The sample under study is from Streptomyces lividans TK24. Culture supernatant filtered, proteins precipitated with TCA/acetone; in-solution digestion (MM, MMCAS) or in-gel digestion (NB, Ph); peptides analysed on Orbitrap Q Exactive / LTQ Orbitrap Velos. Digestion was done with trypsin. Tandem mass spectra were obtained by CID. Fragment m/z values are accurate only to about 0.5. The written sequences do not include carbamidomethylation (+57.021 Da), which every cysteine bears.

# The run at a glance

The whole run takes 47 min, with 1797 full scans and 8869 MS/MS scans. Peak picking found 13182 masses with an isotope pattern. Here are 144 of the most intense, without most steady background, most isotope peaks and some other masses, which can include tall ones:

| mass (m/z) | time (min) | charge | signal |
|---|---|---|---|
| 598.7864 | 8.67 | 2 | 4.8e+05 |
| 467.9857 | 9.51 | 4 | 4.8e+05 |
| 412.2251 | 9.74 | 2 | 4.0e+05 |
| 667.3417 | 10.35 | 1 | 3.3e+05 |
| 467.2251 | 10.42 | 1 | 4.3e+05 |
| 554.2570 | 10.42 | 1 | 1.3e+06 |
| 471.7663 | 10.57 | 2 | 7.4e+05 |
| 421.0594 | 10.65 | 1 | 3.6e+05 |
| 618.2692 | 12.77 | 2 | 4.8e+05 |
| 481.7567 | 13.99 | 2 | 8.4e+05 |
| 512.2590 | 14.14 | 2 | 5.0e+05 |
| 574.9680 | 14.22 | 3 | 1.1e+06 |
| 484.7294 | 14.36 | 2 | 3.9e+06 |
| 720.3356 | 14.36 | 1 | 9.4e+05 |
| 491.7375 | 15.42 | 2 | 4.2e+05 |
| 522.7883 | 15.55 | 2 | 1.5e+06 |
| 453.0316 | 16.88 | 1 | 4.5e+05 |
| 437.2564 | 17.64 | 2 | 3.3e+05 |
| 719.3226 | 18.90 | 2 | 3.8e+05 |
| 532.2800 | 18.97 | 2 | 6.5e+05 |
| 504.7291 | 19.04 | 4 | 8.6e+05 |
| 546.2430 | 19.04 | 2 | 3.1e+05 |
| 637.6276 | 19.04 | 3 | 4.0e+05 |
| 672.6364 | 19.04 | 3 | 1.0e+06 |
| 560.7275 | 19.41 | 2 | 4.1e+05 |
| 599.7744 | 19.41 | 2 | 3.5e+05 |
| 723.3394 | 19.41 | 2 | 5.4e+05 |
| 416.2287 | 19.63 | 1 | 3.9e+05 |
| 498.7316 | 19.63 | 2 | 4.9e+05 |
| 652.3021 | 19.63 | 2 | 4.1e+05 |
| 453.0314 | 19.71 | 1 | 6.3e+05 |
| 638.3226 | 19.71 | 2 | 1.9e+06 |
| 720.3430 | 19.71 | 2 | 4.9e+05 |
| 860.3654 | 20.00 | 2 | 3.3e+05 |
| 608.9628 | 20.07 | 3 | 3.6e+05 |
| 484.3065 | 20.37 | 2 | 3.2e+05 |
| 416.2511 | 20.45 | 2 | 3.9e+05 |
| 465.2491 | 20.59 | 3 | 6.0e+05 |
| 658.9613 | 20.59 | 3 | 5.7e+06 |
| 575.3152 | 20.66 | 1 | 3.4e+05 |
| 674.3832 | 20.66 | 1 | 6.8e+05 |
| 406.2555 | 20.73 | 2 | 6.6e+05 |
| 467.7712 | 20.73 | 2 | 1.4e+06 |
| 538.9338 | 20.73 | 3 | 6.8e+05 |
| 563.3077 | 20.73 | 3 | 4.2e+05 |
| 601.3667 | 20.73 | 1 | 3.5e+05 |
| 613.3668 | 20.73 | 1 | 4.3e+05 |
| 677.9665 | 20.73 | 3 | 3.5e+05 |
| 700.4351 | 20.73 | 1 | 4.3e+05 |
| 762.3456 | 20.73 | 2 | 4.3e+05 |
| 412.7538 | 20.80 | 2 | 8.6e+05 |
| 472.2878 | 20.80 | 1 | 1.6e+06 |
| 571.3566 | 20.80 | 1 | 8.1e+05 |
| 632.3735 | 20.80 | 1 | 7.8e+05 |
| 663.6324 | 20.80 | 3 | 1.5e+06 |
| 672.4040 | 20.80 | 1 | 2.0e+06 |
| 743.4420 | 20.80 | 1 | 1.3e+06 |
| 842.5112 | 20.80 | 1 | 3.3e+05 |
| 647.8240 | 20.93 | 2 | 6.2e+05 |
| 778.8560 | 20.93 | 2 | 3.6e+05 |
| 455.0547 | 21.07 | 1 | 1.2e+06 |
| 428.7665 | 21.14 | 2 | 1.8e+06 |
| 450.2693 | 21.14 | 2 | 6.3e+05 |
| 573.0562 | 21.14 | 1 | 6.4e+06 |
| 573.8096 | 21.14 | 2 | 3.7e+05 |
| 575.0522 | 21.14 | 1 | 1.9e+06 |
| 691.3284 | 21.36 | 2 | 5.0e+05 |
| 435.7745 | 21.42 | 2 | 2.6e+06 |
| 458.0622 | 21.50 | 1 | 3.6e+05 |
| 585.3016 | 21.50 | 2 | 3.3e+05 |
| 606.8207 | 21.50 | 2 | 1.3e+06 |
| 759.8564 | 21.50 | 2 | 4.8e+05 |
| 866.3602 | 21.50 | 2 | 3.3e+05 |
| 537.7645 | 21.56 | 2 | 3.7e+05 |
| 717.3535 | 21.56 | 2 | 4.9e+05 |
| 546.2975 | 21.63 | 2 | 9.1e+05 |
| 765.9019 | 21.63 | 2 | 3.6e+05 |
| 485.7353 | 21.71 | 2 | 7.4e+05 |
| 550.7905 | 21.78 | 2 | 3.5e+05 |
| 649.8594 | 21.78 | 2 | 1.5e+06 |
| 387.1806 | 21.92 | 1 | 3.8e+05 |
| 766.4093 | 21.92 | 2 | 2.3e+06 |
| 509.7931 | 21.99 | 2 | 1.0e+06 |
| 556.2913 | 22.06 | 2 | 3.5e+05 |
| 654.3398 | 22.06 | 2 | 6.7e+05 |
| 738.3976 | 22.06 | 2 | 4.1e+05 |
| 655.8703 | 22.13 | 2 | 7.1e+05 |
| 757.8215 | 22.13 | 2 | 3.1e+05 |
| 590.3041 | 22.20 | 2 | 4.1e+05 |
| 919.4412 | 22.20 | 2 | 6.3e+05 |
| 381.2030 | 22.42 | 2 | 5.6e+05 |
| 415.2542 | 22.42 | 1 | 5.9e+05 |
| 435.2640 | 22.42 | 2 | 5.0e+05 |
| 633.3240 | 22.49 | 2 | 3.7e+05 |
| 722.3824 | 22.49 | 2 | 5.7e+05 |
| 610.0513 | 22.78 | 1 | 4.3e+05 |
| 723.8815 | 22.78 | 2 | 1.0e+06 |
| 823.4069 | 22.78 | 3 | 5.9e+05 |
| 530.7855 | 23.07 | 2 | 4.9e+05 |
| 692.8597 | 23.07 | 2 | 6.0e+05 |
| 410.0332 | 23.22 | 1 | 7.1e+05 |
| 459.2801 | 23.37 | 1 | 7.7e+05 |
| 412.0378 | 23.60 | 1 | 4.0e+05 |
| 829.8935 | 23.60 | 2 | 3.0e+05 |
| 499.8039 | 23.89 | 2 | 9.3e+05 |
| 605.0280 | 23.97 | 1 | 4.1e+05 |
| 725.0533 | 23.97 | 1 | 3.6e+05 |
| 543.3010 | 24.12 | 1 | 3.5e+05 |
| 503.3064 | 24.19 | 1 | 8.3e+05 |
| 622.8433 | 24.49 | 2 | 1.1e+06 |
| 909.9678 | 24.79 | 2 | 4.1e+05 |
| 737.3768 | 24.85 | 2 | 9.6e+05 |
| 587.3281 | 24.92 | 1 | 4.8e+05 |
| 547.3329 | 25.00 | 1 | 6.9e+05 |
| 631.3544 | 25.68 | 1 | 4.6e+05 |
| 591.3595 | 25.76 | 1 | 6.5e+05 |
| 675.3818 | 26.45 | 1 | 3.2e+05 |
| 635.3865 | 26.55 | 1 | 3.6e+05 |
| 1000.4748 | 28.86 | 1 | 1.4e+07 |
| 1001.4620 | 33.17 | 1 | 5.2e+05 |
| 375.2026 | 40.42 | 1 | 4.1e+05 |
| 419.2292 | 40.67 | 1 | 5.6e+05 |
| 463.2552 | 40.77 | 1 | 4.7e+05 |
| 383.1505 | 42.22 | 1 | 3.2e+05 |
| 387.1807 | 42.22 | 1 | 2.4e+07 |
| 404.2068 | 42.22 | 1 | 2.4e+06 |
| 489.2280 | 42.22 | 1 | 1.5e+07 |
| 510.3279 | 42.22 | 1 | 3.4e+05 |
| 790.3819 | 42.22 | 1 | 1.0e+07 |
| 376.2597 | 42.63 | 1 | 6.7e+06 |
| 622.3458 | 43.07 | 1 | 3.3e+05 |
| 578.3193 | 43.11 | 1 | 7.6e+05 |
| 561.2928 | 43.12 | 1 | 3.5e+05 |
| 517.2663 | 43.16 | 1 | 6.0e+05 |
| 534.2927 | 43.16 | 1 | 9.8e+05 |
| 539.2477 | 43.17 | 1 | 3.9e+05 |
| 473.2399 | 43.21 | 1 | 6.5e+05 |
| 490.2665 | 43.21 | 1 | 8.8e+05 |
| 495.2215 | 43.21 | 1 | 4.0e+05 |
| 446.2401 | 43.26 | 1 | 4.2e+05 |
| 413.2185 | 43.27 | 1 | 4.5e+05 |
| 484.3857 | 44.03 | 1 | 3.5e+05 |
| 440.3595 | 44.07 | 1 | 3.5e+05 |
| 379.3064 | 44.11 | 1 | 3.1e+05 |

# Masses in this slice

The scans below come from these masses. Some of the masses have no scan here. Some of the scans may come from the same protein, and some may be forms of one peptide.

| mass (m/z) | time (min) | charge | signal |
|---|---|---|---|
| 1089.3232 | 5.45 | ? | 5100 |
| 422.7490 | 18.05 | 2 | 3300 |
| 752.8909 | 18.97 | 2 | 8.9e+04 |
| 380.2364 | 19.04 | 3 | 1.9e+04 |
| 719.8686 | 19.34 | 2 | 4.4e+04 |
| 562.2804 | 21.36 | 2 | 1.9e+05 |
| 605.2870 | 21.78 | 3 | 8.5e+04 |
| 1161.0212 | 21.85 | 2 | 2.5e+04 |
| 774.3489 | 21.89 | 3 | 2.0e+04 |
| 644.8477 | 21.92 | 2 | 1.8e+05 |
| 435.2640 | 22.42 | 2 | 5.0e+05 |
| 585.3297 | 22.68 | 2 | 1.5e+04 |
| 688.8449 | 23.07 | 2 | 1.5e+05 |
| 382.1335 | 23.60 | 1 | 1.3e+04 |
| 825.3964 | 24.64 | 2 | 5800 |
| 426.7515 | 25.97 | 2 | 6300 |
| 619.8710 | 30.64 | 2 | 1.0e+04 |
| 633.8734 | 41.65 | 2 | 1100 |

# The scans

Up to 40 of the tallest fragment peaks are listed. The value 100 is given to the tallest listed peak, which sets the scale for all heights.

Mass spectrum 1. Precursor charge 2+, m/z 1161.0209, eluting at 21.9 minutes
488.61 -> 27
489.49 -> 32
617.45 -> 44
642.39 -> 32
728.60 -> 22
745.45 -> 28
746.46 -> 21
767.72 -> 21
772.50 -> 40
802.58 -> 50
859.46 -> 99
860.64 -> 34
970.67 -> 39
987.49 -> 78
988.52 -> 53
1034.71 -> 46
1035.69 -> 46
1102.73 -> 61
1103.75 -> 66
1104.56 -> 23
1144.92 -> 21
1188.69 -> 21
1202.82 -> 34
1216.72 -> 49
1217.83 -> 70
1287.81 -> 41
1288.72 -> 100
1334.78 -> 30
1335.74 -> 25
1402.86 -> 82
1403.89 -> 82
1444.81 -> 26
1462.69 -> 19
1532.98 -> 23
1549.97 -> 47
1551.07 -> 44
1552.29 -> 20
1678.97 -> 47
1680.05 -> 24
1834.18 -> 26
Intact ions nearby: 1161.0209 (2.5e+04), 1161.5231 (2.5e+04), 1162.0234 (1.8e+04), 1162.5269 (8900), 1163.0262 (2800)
Annotated peaks: 488.61 = y5 | 617.45 = y6 | 728.60 = y8-NH3 | 745.45 = y8 | 772.50 = b7 | 802.58 = y9 | 859.46 = y10 | 860.64 = y10 isotope | 970.67 = y11-NH3 | 987.49 = y11 | 988.52 = y11 isotope | 1034.71 = b9 | 1102.73 = y12 | 1216.72 = y13 | 1287.81 = y14 | 1334.78 = b12 | 1335.74 = b12 isotope | 1402.86 = y15 | 1403.89 = y15 isotope | 1444.81 = b13-H2O | 1462.69 = b13 | 1549.97 = y16 | 1551.07 = y16 isotope | 1678.97 = y17 | 1680.05 = y17 isotope
Proposed peptide: LQDGTQEFDANDQGGGAEGNIGK
How sure: near certain, 99%
Protein: Secreted protein (SLIV_26635, A0ABM5R7G7)

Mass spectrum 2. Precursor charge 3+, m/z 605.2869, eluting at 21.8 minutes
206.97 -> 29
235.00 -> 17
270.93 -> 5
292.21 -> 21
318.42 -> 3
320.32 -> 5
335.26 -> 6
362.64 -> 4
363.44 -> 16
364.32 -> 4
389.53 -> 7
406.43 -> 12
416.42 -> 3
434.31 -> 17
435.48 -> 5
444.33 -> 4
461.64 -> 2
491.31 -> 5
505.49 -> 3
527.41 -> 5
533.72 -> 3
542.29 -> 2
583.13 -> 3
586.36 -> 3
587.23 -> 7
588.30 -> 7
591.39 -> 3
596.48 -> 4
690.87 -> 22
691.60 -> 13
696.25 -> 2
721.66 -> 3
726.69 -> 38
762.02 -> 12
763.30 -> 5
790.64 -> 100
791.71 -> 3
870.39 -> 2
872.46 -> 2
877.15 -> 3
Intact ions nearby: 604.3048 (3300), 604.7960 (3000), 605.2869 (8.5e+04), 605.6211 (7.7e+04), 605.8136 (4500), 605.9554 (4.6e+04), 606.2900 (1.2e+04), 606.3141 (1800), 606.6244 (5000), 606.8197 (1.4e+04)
Annotated peaks: 235.00 = b2 | 292.21 = b3 | 363.44 = b4 | 364.32 = b4 isotope | 434.31 = b5 | 435.48 = b5 isotope | 491.31 = b6 | 588.30 = b7-H2O | 690.87 = y13++ | 721.66 = y6 | 726.69 = y14++ | 762.02 = y15++ | 790.64 = y16++
Proposed peptide: AYGAAGDGVTDDTAAFRR
How sure: very likely, 90%
Protein: Carbohydrate-binding/sugar hydrolysis domain-containing protein (SLIV_06340, A0ABM5QWX7)

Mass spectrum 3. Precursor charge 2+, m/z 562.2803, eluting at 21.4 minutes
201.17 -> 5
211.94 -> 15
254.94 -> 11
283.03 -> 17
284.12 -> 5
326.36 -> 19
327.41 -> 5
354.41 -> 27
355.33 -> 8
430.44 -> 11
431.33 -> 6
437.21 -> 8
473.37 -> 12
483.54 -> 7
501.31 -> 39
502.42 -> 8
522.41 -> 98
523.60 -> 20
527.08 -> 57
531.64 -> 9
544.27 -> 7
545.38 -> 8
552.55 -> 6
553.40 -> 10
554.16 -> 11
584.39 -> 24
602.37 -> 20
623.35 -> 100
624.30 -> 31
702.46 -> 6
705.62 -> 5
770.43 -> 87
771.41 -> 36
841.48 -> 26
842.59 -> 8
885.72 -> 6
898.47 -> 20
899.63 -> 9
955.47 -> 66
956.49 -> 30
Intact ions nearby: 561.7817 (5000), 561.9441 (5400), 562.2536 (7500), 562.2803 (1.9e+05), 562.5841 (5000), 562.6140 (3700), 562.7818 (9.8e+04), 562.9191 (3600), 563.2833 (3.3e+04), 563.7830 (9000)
Annotated peaks: 501.31 = b6 | 502.42 = b6 isotope | 522.41 = y4 | 523.60 = y4 isotope | 527.08 = y10++ | 553.40 = precursor-H2O++ | 584.39 = b7-H2O | 602.37 = b7 | 623.35 = y5 | 624.30 = y5 isotope | 770.43 = y6 | 771.41 = y6 isotope | 841.48 = y7 | 842.59 = y7 isotope | 898.47 = y8 | 899.63 = y8 isotope | 955.47 = y9 | 956.49 = y9 isotope
Proposed peptide: APGGAFTPYSR
How sure: near certain, 99%
Protein: Hydrolase (SLIV_19735, A0ABM5R3G0)

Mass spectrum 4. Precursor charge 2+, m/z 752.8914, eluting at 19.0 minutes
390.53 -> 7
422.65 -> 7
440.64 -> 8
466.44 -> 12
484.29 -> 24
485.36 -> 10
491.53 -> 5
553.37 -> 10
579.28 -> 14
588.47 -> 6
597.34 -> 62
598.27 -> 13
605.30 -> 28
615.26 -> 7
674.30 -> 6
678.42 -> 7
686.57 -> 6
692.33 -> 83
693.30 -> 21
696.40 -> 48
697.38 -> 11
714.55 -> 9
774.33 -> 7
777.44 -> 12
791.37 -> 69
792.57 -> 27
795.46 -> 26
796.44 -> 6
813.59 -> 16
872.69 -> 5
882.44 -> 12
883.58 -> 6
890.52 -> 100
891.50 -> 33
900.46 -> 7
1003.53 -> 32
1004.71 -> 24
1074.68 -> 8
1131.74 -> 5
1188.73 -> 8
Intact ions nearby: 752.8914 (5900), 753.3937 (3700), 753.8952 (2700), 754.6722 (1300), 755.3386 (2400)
Annotated peaks: 484.29 = b7-H2O | 485.36 = b7-H2O isotope | 491.53 = y5 | 588.47 = y6-NH3 | 597.34 = b8-H2O | 598.27 = b8-H2O isotope | 605.30 = y6 | 615.26 = b8 | 686.57 = a9 | 692.33 = y7 | 693.30 = y7 isotope | 696.40 = b9-H2O | 697.38 = b9-H2O isotope | 714.55 = b9 | 774.33 = y8-NH3 | 791.37 = y8 | 795.46 = b10-H2O | 796.44 = b10-H2O isotope | 813.59 = b10 | 882.44 = b11-H2O | 883.58 = b11-H2O isotope | 890.52 = y9 | 891.50 = y9 isotope | 900.46 = b11 | 1003.53 = y10 | 1004.71 = y10 isotope | 1074.68 = y11 | 1131.74 = y12 | 1188.73 = y13
Proposed peptide: GTGTGGAIVVSNTGTGR
How sure: near certain, 99%
Protein: Carbohydrate-binding/sugar hydrolysis domain-containing protein (SLIV_06340, A0ABM5QWX7)

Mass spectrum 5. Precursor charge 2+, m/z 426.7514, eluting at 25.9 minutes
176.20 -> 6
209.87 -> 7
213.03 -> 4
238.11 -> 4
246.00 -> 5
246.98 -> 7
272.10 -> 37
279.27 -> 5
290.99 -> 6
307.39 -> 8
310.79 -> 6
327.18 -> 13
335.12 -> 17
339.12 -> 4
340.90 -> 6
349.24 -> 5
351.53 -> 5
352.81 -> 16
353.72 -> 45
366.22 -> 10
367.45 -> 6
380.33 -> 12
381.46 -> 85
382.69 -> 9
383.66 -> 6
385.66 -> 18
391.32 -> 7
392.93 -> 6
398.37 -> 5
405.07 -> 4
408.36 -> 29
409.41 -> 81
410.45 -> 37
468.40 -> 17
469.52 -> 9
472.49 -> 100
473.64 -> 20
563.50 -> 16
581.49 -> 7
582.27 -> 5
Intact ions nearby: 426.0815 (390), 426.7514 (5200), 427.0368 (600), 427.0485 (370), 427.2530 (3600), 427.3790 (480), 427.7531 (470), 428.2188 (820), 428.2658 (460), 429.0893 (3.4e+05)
Annotated peaks: 272.10 = y2 | 381.46 = b4 | 385.66 = y3 | 468.40 = b5 | 472.49 = y4 | 473.64 = y4 isotope | 563.50 = b6-H2O | 581.49 = b6
Proposed peptide: (-17.03)-QVGISLPR
How sure: likely, 75%
Next best: something else, long shot, 25%
Protein: NLP/P60 family protein (SLIV_15460, A0ABN4DRS0), if the peptide is right

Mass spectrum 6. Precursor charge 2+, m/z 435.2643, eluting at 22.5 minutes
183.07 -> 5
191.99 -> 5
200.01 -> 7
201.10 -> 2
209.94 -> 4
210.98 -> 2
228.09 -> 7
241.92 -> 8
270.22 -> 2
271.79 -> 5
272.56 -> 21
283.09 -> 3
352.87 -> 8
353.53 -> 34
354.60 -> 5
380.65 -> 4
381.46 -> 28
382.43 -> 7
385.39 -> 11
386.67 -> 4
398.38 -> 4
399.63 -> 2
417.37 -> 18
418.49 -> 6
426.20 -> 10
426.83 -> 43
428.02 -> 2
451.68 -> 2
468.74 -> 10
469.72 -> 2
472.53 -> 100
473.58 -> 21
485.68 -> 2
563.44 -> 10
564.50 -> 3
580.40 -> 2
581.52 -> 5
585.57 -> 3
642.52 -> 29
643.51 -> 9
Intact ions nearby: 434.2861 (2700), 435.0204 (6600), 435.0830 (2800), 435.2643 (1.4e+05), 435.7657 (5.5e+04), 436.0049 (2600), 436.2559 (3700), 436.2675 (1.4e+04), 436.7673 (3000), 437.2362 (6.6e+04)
Annotated peaks: 381.46 = b4-NH3 | 382.43 = b4-NH3 isotope | 385.39 = y3 | 398.38 = b4 | 426.20 = precursor-H2O++ | 472.53 = y4 | 473.58 = y4 isotope | 580.40 = b6-H2O | 581.52 = b6-NH3 | 585.57 = y5 | 642.52 = y6 | 643.51 = y6 isotope
Proposed peptide: QVGISLPR
How sure: near certain, 99%
Protein: NLP/P60 family protein (SLIV_15460, A0ABN4DRS0)

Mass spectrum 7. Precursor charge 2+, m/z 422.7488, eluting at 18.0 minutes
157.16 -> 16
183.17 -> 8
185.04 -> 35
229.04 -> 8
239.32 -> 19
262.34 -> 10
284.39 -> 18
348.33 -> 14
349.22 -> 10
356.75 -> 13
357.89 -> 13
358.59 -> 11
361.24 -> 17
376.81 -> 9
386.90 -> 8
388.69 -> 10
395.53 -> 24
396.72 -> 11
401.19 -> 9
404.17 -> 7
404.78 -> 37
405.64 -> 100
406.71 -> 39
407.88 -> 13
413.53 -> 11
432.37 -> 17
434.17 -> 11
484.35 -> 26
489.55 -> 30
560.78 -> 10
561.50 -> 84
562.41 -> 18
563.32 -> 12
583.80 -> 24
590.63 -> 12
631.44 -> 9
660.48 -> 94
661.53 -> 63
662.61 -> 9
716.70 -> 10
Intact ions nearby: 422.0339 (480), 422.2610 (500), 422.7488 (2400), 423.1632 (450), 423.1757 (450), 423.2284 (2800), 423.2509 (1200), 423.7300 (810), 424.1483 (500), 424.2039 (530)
Annotated peaks: 157.16 = a2 or y1-H2O | 185.04 = b2 | 262.34 = y2 | 284.39 = b3 | 361.24 = y3 | 432.37 = y4 | 484.35 = b5 | 561.50 = y5 | 562.41 = y5 isotope | 660.48 = y6
Proposed peptide: ALVEAVSR
How sure: near certain, 99%
Protein: Peptidase S8/S53 domain-containing protein (SLIV_28595, A0ABN4E080)

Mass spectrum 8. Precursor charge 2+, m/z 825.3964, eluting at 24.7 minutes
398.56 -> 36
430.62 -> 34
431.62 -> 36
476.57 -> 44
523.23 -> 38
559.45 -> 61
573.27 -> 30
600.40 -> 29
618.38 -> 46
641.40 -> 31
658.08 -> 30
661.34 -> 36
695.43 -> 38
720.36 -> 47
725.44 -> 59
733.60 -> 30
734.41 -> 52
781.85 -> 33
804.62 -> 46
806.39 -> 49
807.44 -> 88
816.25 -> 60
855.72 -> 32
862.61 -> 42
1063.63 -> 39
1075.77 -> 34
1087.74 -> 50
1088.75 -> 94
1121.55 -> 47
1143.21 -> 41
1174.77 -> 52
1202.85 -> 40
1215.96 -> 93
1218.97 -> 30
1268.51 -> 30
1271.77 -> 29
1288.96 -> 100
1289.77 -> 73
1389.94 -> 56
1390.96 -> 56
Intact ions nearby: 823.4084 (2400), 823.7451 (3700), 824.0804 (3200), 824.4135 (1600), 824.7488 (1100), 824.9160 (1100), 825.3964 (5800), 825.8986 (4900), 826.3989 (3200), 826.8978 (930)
Annotated peaks: 430.62 = y4 | 476.57 = b4 | 559.45 = y5 | 816.25 = precursor-H2O++ | 1087.74 = y10 | 1174.77 = y11 | 1271.77 = y12-NH3 | 1288.96 = y12 | 1289.77 = y12 isotope | 1389.94 = y13 | 1390.96 = y13 isotope
Proposed peptide: M(+15.99)LTNSDNDLAEALAR
How sure: very likely, 90%
Protein: D-alanyl-D-alanine carboxypeptidase (SLIV_20730, A0ABN4DUQ4)

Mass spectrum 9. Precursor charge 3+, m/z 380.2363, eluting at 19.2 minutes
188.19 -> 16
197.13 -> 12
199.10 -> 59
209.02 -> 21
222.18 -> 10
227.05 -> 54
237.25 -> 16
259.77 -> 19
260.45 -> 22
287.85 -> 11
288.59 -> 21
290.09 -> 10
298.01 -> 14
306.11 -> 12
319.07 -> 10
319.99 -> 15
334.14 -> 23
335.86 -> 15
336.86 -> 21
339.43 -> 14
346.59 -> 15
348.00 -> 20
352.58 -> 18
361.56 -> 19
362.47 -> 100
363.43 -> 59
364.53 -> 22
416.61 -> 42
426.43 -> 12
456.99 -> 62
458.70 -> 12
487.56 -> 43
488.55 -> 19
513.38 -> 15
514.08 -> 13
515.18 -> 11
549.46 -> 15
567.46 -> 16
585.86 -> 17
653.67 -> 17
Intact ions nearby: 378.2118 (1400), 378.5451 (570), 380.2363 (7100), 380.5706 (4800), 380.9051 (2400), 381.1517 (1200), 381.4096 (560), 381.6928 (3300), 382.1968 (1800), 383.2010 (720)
Annotated peaks: 227.05 = b4++ | 288.59 = y2 | 362.47 = b7++ | 416.61 = y3 | 426.43 = b8++ | 456.99 = y8++ | 487.56 = y4 | 488.55 = y4 isotope
Proposed peptide: ILKPAEAQIR
How sure: very likely, 90%
Protein: Secreted protein (SLIV_26635, A0ABM5R7G7)

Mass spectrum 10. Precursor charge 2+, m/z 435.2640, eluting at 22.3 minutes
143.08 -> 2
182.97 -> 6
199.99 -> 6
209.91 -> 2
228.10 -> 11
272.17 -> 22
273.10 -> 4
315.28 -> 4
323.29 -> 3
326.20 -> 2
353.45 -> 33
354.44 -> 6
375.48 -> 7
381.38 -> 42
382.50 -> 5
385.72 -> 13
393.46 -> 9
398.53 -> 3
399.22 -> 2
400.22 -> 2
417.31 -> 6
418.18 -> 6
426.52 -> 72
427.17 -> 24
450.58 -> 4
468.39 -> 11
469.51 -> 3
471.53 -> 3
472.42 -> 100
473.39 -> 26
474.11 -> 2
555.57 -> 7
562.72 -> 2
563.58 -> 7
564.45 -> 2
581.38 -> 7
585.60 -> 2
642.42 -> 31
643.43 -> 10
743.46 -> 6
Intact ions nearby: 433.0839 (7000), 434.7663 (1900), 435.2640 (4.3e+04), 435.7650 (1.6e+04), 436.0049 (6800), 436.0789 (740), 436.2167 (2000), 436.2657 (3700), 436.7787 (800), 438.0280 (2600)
Annotated peaks: 228.10 = b2 | 272.17 = y2 | 426.52 = precursor-H2O++ | 427.17 = precursor-NH3++ | 468.39 = b5-NH3 | 469.51 = b5-NH3 isotope | 472.42 = y4 | 473.39 = y4 isotope | 581.38 = b6-NH3 | 642.42 = y6 | 643.43 = y6 isotope
Proposed peptide: QVGISLPR
How sure: near certain, 99%
Protein: NLP/P60 family protein (SLIV_15460, A0ABN4DRS0)

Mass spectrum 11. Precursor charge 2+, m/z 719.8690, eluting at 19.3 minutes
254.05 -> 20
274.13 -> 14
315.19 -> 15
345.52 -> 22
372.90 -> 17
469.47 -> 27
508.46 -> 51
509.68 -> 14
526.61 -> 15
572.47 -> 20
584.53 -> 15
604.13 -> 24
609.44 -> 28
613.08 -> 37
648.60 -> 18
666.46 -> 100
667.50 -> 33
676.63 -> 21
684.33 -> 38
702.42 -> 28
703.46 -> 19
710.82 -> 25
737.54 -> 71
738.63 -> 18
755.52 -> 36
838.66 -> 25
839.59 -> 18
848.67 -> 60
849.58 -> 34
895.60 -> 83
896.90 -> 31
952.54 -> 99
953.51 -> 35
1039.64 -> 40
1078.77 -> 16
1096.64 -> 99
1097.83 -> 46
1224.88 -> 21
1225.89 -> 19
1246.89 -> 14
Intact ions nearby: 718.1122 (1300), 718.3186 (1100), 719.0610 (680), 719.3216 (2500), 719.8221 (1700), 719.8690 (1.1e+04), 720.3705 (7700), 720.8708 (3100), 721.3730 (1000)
Annotated peaks: 345.52 = y3 | 469.47 = b6-H2O | 508.46 = y4 | 584.53 = y13++ | 604.13 = y14-H2O++ | 609.44 = y5 | 613.08 = y14++ | 666.46 = y6 | 667.50 = y6 isotope | 702.42 = b9 | 710.82 = precursor-H2O++ | 737.54 = y7 | 738.63 = y7 isotope | 755.52 = b10-H2O | 838.66 = y8 | 895.60 = y9 | 952.54 = y10 | 953.51 = y10 isotope | 1039.64 = y11 | 1096.64 = y12 | 1097.83 = y12 isotope | 1224.88 = y14 | 1225.89 = y14 isotope
Proposed peptide: ITGAGSGGTAGTYAVR
How sure: near certain, 99%
Protein: Carbohydrate-binding/sugar hydrolysis domain-containing protein (SLIV_06340, A0ABM5QWX7)

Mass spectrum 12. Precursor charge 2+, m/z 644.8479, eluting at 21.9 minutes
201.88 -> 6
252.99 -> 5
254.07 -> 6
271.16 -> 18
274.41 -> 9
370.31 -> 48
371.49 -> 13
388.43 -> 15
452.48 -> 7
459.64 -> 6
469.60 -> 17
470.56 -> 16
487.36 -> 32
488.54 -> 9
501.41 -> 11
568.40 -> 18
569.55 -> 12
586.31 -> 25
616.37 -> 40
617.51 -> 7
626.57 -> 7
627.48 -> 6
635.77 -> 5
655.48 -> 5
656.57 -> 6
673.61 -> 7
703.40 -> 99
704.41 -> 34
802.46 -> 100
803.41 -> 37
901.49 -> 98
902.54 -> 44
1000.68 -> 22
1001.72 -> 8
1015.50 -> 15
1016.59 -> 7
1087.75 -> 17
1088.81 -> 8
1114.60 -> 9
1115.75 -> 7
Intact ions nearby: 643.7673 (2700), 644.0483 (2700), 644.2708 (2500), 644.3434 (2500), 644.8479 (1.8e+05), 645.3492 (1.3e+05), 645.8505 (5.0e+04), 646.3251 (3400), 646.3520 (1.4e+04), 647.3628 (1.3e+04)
Annotated peaks: 271.16 = b3-H2O | 274.41 = y2 | 370.31 = b4-H2O or y3-NH3 | 388.43 = b4 | 487.36 = b5 | 488.54 = b5 isotope | 501.41 = y4 | 568.40 = b6-H2O | 586.31 = b6 | 616.37 = y5 | 617.51 = y5 isotope | 635.77 = precursor-H2O++ | 655.48 = b7-H2O | 656.57 = b7-NH3 | 673.61 = b7 | 703.40 = y6 | 704.41 = y6 isotope | 802.46 = y7 | 803.41 = y7 isotope | 901.49 = y8 | 1000.68 = y9 | 1001.72 = y9 isotope | 1015.50 = b10 | 1016.59 = b10 isotope | 1087.75 = y10 | 1088.81 = y10 isotope | 1114.60 = b11 | 1115.75 = b11 isotope
Proposed peptide: NSSVVVSDNLVR
How sure: near certain, 99%
Protein: Carbohydrate-binding/sugar hydrolysis domain-containing protein (SLIV_06340, A0ABM5QWX7)

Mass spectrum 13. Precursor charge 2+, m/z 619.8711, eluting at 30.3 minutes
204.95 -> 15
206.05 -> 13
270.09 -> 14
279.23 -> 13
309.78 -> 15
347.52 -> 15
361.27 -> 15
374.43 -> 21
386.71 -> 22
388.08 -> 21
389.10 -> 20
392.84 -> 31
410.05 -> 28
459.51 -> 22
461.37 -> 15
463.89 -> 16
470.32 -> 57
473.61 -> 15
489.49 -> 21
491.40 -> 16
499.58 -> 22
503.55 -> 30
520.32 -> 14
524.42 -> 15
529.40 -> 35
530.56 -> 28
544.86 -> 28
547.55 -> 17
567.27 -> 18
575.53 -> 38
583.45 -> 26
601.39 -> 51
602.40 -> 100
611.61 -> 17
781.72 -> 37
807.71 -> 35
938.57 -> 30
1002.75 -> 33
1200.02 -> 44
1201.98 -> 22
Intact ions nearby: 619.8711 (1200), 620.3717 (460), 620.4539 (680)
Annotated peaks: no ion series assigned
Proposed peptide: unassigned

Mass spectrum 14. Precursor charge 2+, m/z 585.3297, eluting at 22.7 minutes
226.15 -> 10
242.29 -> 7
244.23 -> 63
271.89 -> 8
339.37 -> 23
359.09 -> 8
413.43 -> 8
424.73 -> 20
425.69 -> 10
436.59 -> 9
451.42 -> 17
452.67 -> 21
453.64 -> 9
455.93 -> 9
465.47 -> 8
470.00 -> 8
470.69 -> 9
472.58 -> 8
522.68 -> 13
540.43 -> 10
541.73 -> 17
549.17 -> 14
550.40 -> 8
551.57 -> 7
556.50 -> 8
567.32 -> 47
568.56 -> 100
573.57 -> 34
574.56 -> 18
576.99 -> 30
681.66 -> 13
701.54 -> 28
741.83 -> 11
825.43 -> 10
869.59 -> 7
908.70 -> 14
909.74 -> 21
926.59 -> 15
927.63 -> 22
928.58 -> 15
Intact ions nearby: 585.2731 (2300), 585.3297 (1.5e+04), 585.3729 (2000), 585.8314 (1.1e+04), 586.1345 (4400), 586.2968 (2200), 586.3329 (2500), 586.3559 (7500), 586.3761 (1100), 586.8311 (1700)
Annotated peaks: 226.15 = y2-H2O | 242.29 = b2 | 244.23 = y2 | 339.37 = b3-NH3 | 359.09 = y3 | 451.42 = b4-H2O | 573.57 = y5 | 701.54 = y6 | 926.59 = b8 | 928.58 = y8
Proposed peptide: QLNIQTIDPK
How sure: near certain, 99%
Protein: Secreted protein (SLIV_21970, A0ABM5R4W3)

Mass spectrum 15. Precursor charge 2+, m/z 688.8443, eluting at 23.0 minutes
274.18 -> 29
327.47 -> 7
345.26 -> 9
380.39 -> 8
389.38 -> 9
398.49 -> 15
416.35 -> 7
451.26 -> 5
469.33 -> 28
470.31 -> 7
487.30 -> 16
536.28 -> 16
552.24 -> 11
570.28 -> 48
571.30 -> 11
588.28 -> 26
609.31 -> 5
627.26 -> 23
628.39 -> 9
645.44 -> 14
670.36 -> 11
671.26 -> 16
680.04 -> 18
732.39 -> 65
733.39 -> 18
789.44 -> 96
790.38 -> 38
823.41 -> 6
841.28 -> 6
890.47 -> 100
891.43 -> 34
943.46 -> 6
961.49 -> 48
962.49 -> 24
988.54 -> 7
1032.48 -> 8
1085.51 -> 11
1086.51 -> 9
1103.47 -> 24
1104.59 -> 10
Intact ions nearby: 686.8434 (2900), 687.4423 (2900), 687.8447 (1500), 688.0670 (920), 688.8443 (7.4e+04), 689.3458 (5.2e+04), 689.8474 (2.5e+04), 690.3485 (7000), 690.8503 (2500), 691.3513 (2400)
Annotated peaks: 274.18 = y2 | 345.26 = b4 | 389.38 = y3 | 416.35 = b5 | 469.33 = b6-H2O | 470.31 = b6-H2O isotope | 487.30 = b6 | 536.28 = y4 | 570.28 = b7-H2O | 571.30 = b7-H2O isotope | 588.28 = b7 | 627.26 = b8-H2O | 628.39 = b8-H2O isotope | 680.04 = precursor-H2O++ | 732.39 = y6 | 733.39 = y6 isotope | 789.44 = y7 | 790.38 = y7 isotope | 823.41 = b10-H2O | 841.28 = b10 | 890.47 = y8 | 891.43 = y8 isotope | 943.46 = y9-H2O | 961.49 = y9 | 962.49 = y9 isotope | 988.54 = b11 | 1032.48 = y10 | 1085.51 = b12-H2O | 1086.51 = b12-H2O isotope | 1103.47 = b12 | 1104.59 = b12 isotope
Proposed peptide: AGTDAATGPVFDVR
How sure: near certain, 99%
Protein: Carbohydrate-binding/sugar hydrolysis domain-containing protein (SLIV_06340, A0ABM5QWX7)

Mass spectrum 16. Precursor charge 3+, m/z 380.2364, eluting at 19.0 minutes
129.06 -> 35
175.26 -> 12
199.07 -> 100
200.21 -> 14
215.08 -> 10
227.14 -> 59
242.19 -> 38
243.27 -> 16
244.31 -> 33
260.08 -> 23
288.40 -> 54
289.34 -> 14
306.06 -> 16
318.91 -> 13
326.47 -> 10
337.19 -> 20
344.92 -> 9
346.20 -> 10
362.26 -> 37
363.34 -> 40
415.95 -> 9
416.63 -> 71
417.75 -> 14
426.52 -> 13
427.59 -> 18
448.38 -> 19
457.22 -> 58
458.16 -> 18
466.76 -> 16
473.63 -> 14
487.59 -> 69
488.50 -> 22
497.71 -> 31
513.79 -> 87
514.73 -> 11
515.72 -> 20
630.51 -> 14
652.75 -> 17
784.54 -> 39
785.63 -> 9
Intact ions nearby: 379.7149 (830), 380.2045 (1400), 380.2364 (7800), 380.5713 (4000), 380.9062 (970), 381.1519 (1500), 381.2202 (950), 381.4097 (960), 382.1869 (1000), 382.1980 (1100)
The same precursor as scan 9 and at about the same time. The peaks in common include scan 9's b7++, b8++, y2, y3, y4 and y8++.
Annotated peaks: 175.26 = y1 | 227.14 = b4++ or b2 | 288.40 = y2 | 362.26 = b7++ | 416.63 = y3 | 417.75 = y3 isotope | 426.52 = b8++ | 457.22 = y8++ | 487.59 = y4 | 488.50 = y4 isotope | 513.79 = y9++ | 652.75 = b6 | 784.54 = y7 | 785.63 = y7 isotope
Proposed peptide: ILKPAEAQIR
How sure: near certain, 99%
Protein: Secreted protein (SLIV_26635, A0ABM5R7G7)

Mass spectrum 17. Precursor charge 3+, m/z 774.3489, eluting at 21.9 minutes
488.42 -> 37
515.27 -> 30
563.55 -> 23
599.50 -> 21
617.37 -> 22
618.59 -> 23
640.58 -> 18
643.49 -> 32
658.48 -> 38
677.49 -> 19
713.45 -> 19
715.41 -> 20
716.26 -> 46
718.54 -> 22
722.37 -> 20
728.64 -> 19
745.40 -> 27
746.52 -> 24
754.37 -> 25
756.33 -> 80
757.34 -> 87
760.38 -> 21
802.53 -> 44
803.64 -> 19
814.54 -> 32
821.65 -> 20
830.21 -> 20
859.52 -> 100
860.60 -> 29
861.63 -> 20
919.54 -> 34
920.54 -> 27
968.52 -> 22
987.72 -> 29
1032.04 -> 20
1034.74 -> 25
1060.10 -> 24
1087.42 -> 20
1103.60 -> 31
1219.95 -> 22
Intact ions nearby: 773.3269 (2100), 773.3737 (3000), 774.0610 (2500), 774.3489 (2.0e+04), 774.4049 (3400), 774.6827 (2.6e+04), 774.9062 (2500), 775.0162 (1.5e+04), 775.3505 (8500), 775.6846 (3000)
Same neutral mass as scan 1, at another charge and at about the same time. Shared peaks include scan 1's b9, y5, y6, y8, y9, y10 and y11.
Annotated peaks: 488.42 = y5 | 515.27 = b5 | 599.50 = y6-H2O | 617.37 = y6 | 643.49 = b6 | 745.40 = y8 | 754.37 = b7-H2O | 760.38 = b14++ | 802.53 = y9 | 803.64 = y9 isotope | 859.52 = y10 | 860.60 = y10 isotope | 919.54 = b8 | 987.72 = y11 | 1034.74 = b9
Proposed peptide: LQDGTQEFDANDQGGGAEGNIGK
How sure: near certain, 99%
Protein: Secreted protein (SLIV_26635, A0ABM5R7G7)

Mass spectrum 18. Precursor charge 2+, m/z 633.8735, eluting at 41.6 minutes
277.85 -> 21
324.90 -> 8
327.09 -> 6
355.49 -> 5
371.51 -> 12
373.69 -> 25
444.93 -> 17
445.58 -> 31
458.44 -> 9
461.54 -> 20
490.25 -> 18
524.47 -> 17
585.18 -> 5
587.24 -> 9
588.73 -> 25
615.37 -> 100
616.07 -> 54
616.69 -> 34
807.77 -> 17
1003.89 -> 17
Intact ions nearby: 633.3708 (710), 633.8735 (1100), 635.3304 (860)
Annotated peaks: no ion series assigned
Proposed peptide: unidentified

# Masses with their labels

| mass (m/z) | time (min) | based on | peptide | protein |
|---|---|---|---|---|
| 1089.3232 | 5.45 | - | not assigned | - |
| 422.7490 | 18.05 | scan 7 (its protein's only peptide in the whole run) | ALVEAVSR | Peptidase S8/S53 domain-containing protein (A0ABN4E080) (rests on one peptide) |
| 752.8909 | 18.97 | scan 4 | GTGTGGAIVVSNTGTGR | Carbohydrate-binding/sugar hydrolysis domain-containing protein (A0ABM5QWX7) |
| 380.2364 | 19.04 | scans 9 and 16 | ILKPAEAQIR | Secreted protein (A0ABM5R7G7) |
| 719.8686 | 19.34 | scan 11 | ITGAGSGGTAGTYAVR | Carbohydrate-binding/sugar hydrolysis domain-containing protein (A0ABM5QWX7) |
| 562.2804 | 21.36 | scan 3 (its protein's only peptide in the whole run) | APGGAFTPYSR | Hydrolase (A0ABM5R3G0) (rests on one peptide) |
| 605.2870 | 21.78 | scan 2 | AYGAAGDGVTDDTAAFRR | Carbohydrate-binding/sugar hydrolysis domain-containing protein (A0ABM5QWX7) |
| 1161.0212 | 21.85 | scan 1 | LQDGTQEFDANDQGGGAEGNIGK | Secreted protein (A0ABM5R7G7) |
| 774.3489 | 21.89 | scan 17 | LQDGTQEFDANDQGGGAEGNIGK | Secreted protein (A0ABM5R7G7) |
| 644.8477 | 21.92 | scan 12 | NSSVVVSDNLVR | Carbohydrate-binding/sugar hydrolysis domain-containing protein (A0ABM5QWX7) |
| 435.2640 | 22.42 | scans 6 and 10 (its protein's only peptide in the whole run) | QVGISLPR | NLP/P60 family protein (A0ABN4DRS0) (rests on one peptide) |
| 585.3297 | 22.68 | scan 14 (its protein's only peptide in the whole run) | QLNIQTIDPK | Secreted protein (A0ABM5R4W3) (rests on one peptide) |
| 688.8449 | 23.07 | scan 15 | AGTDAATGPVFDVR | Carbohydrate-binding/sugar hydrolysis domain-containing protein (A0ABM5QWX7) |
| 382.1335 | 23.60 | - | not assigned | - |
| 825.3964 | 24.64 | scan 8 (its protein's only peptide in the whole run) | M(+15.99)LTNSDNDLAEALAR | D-alanyl-D-alanine carboxypeptidase (A0ABN4DUQ4) (rests on one peptide) |
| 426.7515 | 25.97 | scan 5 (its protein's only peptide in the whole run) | (-17.03)-QVGISLPR (uncertain) | NLP/P60 family protein (A0ABN4DRS0), if the peptide is right (rests on one peptide) |
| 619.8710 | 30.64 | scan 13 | not assigned | - |
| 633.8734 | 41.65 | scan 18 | not assigned | - |

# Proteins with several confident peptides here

- Scans 1, 9, 16 and 17: 2 peptides of Secreted protein (SLIV_26635, A0ABM5R7G7). These scans cover residues 302-334 of its 501 residues.
- Scans 2, 4, 11, 12 and 15: 5 peptides of Carbohydrate-binding/sugar hydrolysis domain-containing protein (SLIV_06340, A0ABM5QWX7). These scans cover residues 31-62, 336-364 and 462-477 of its 542 residues.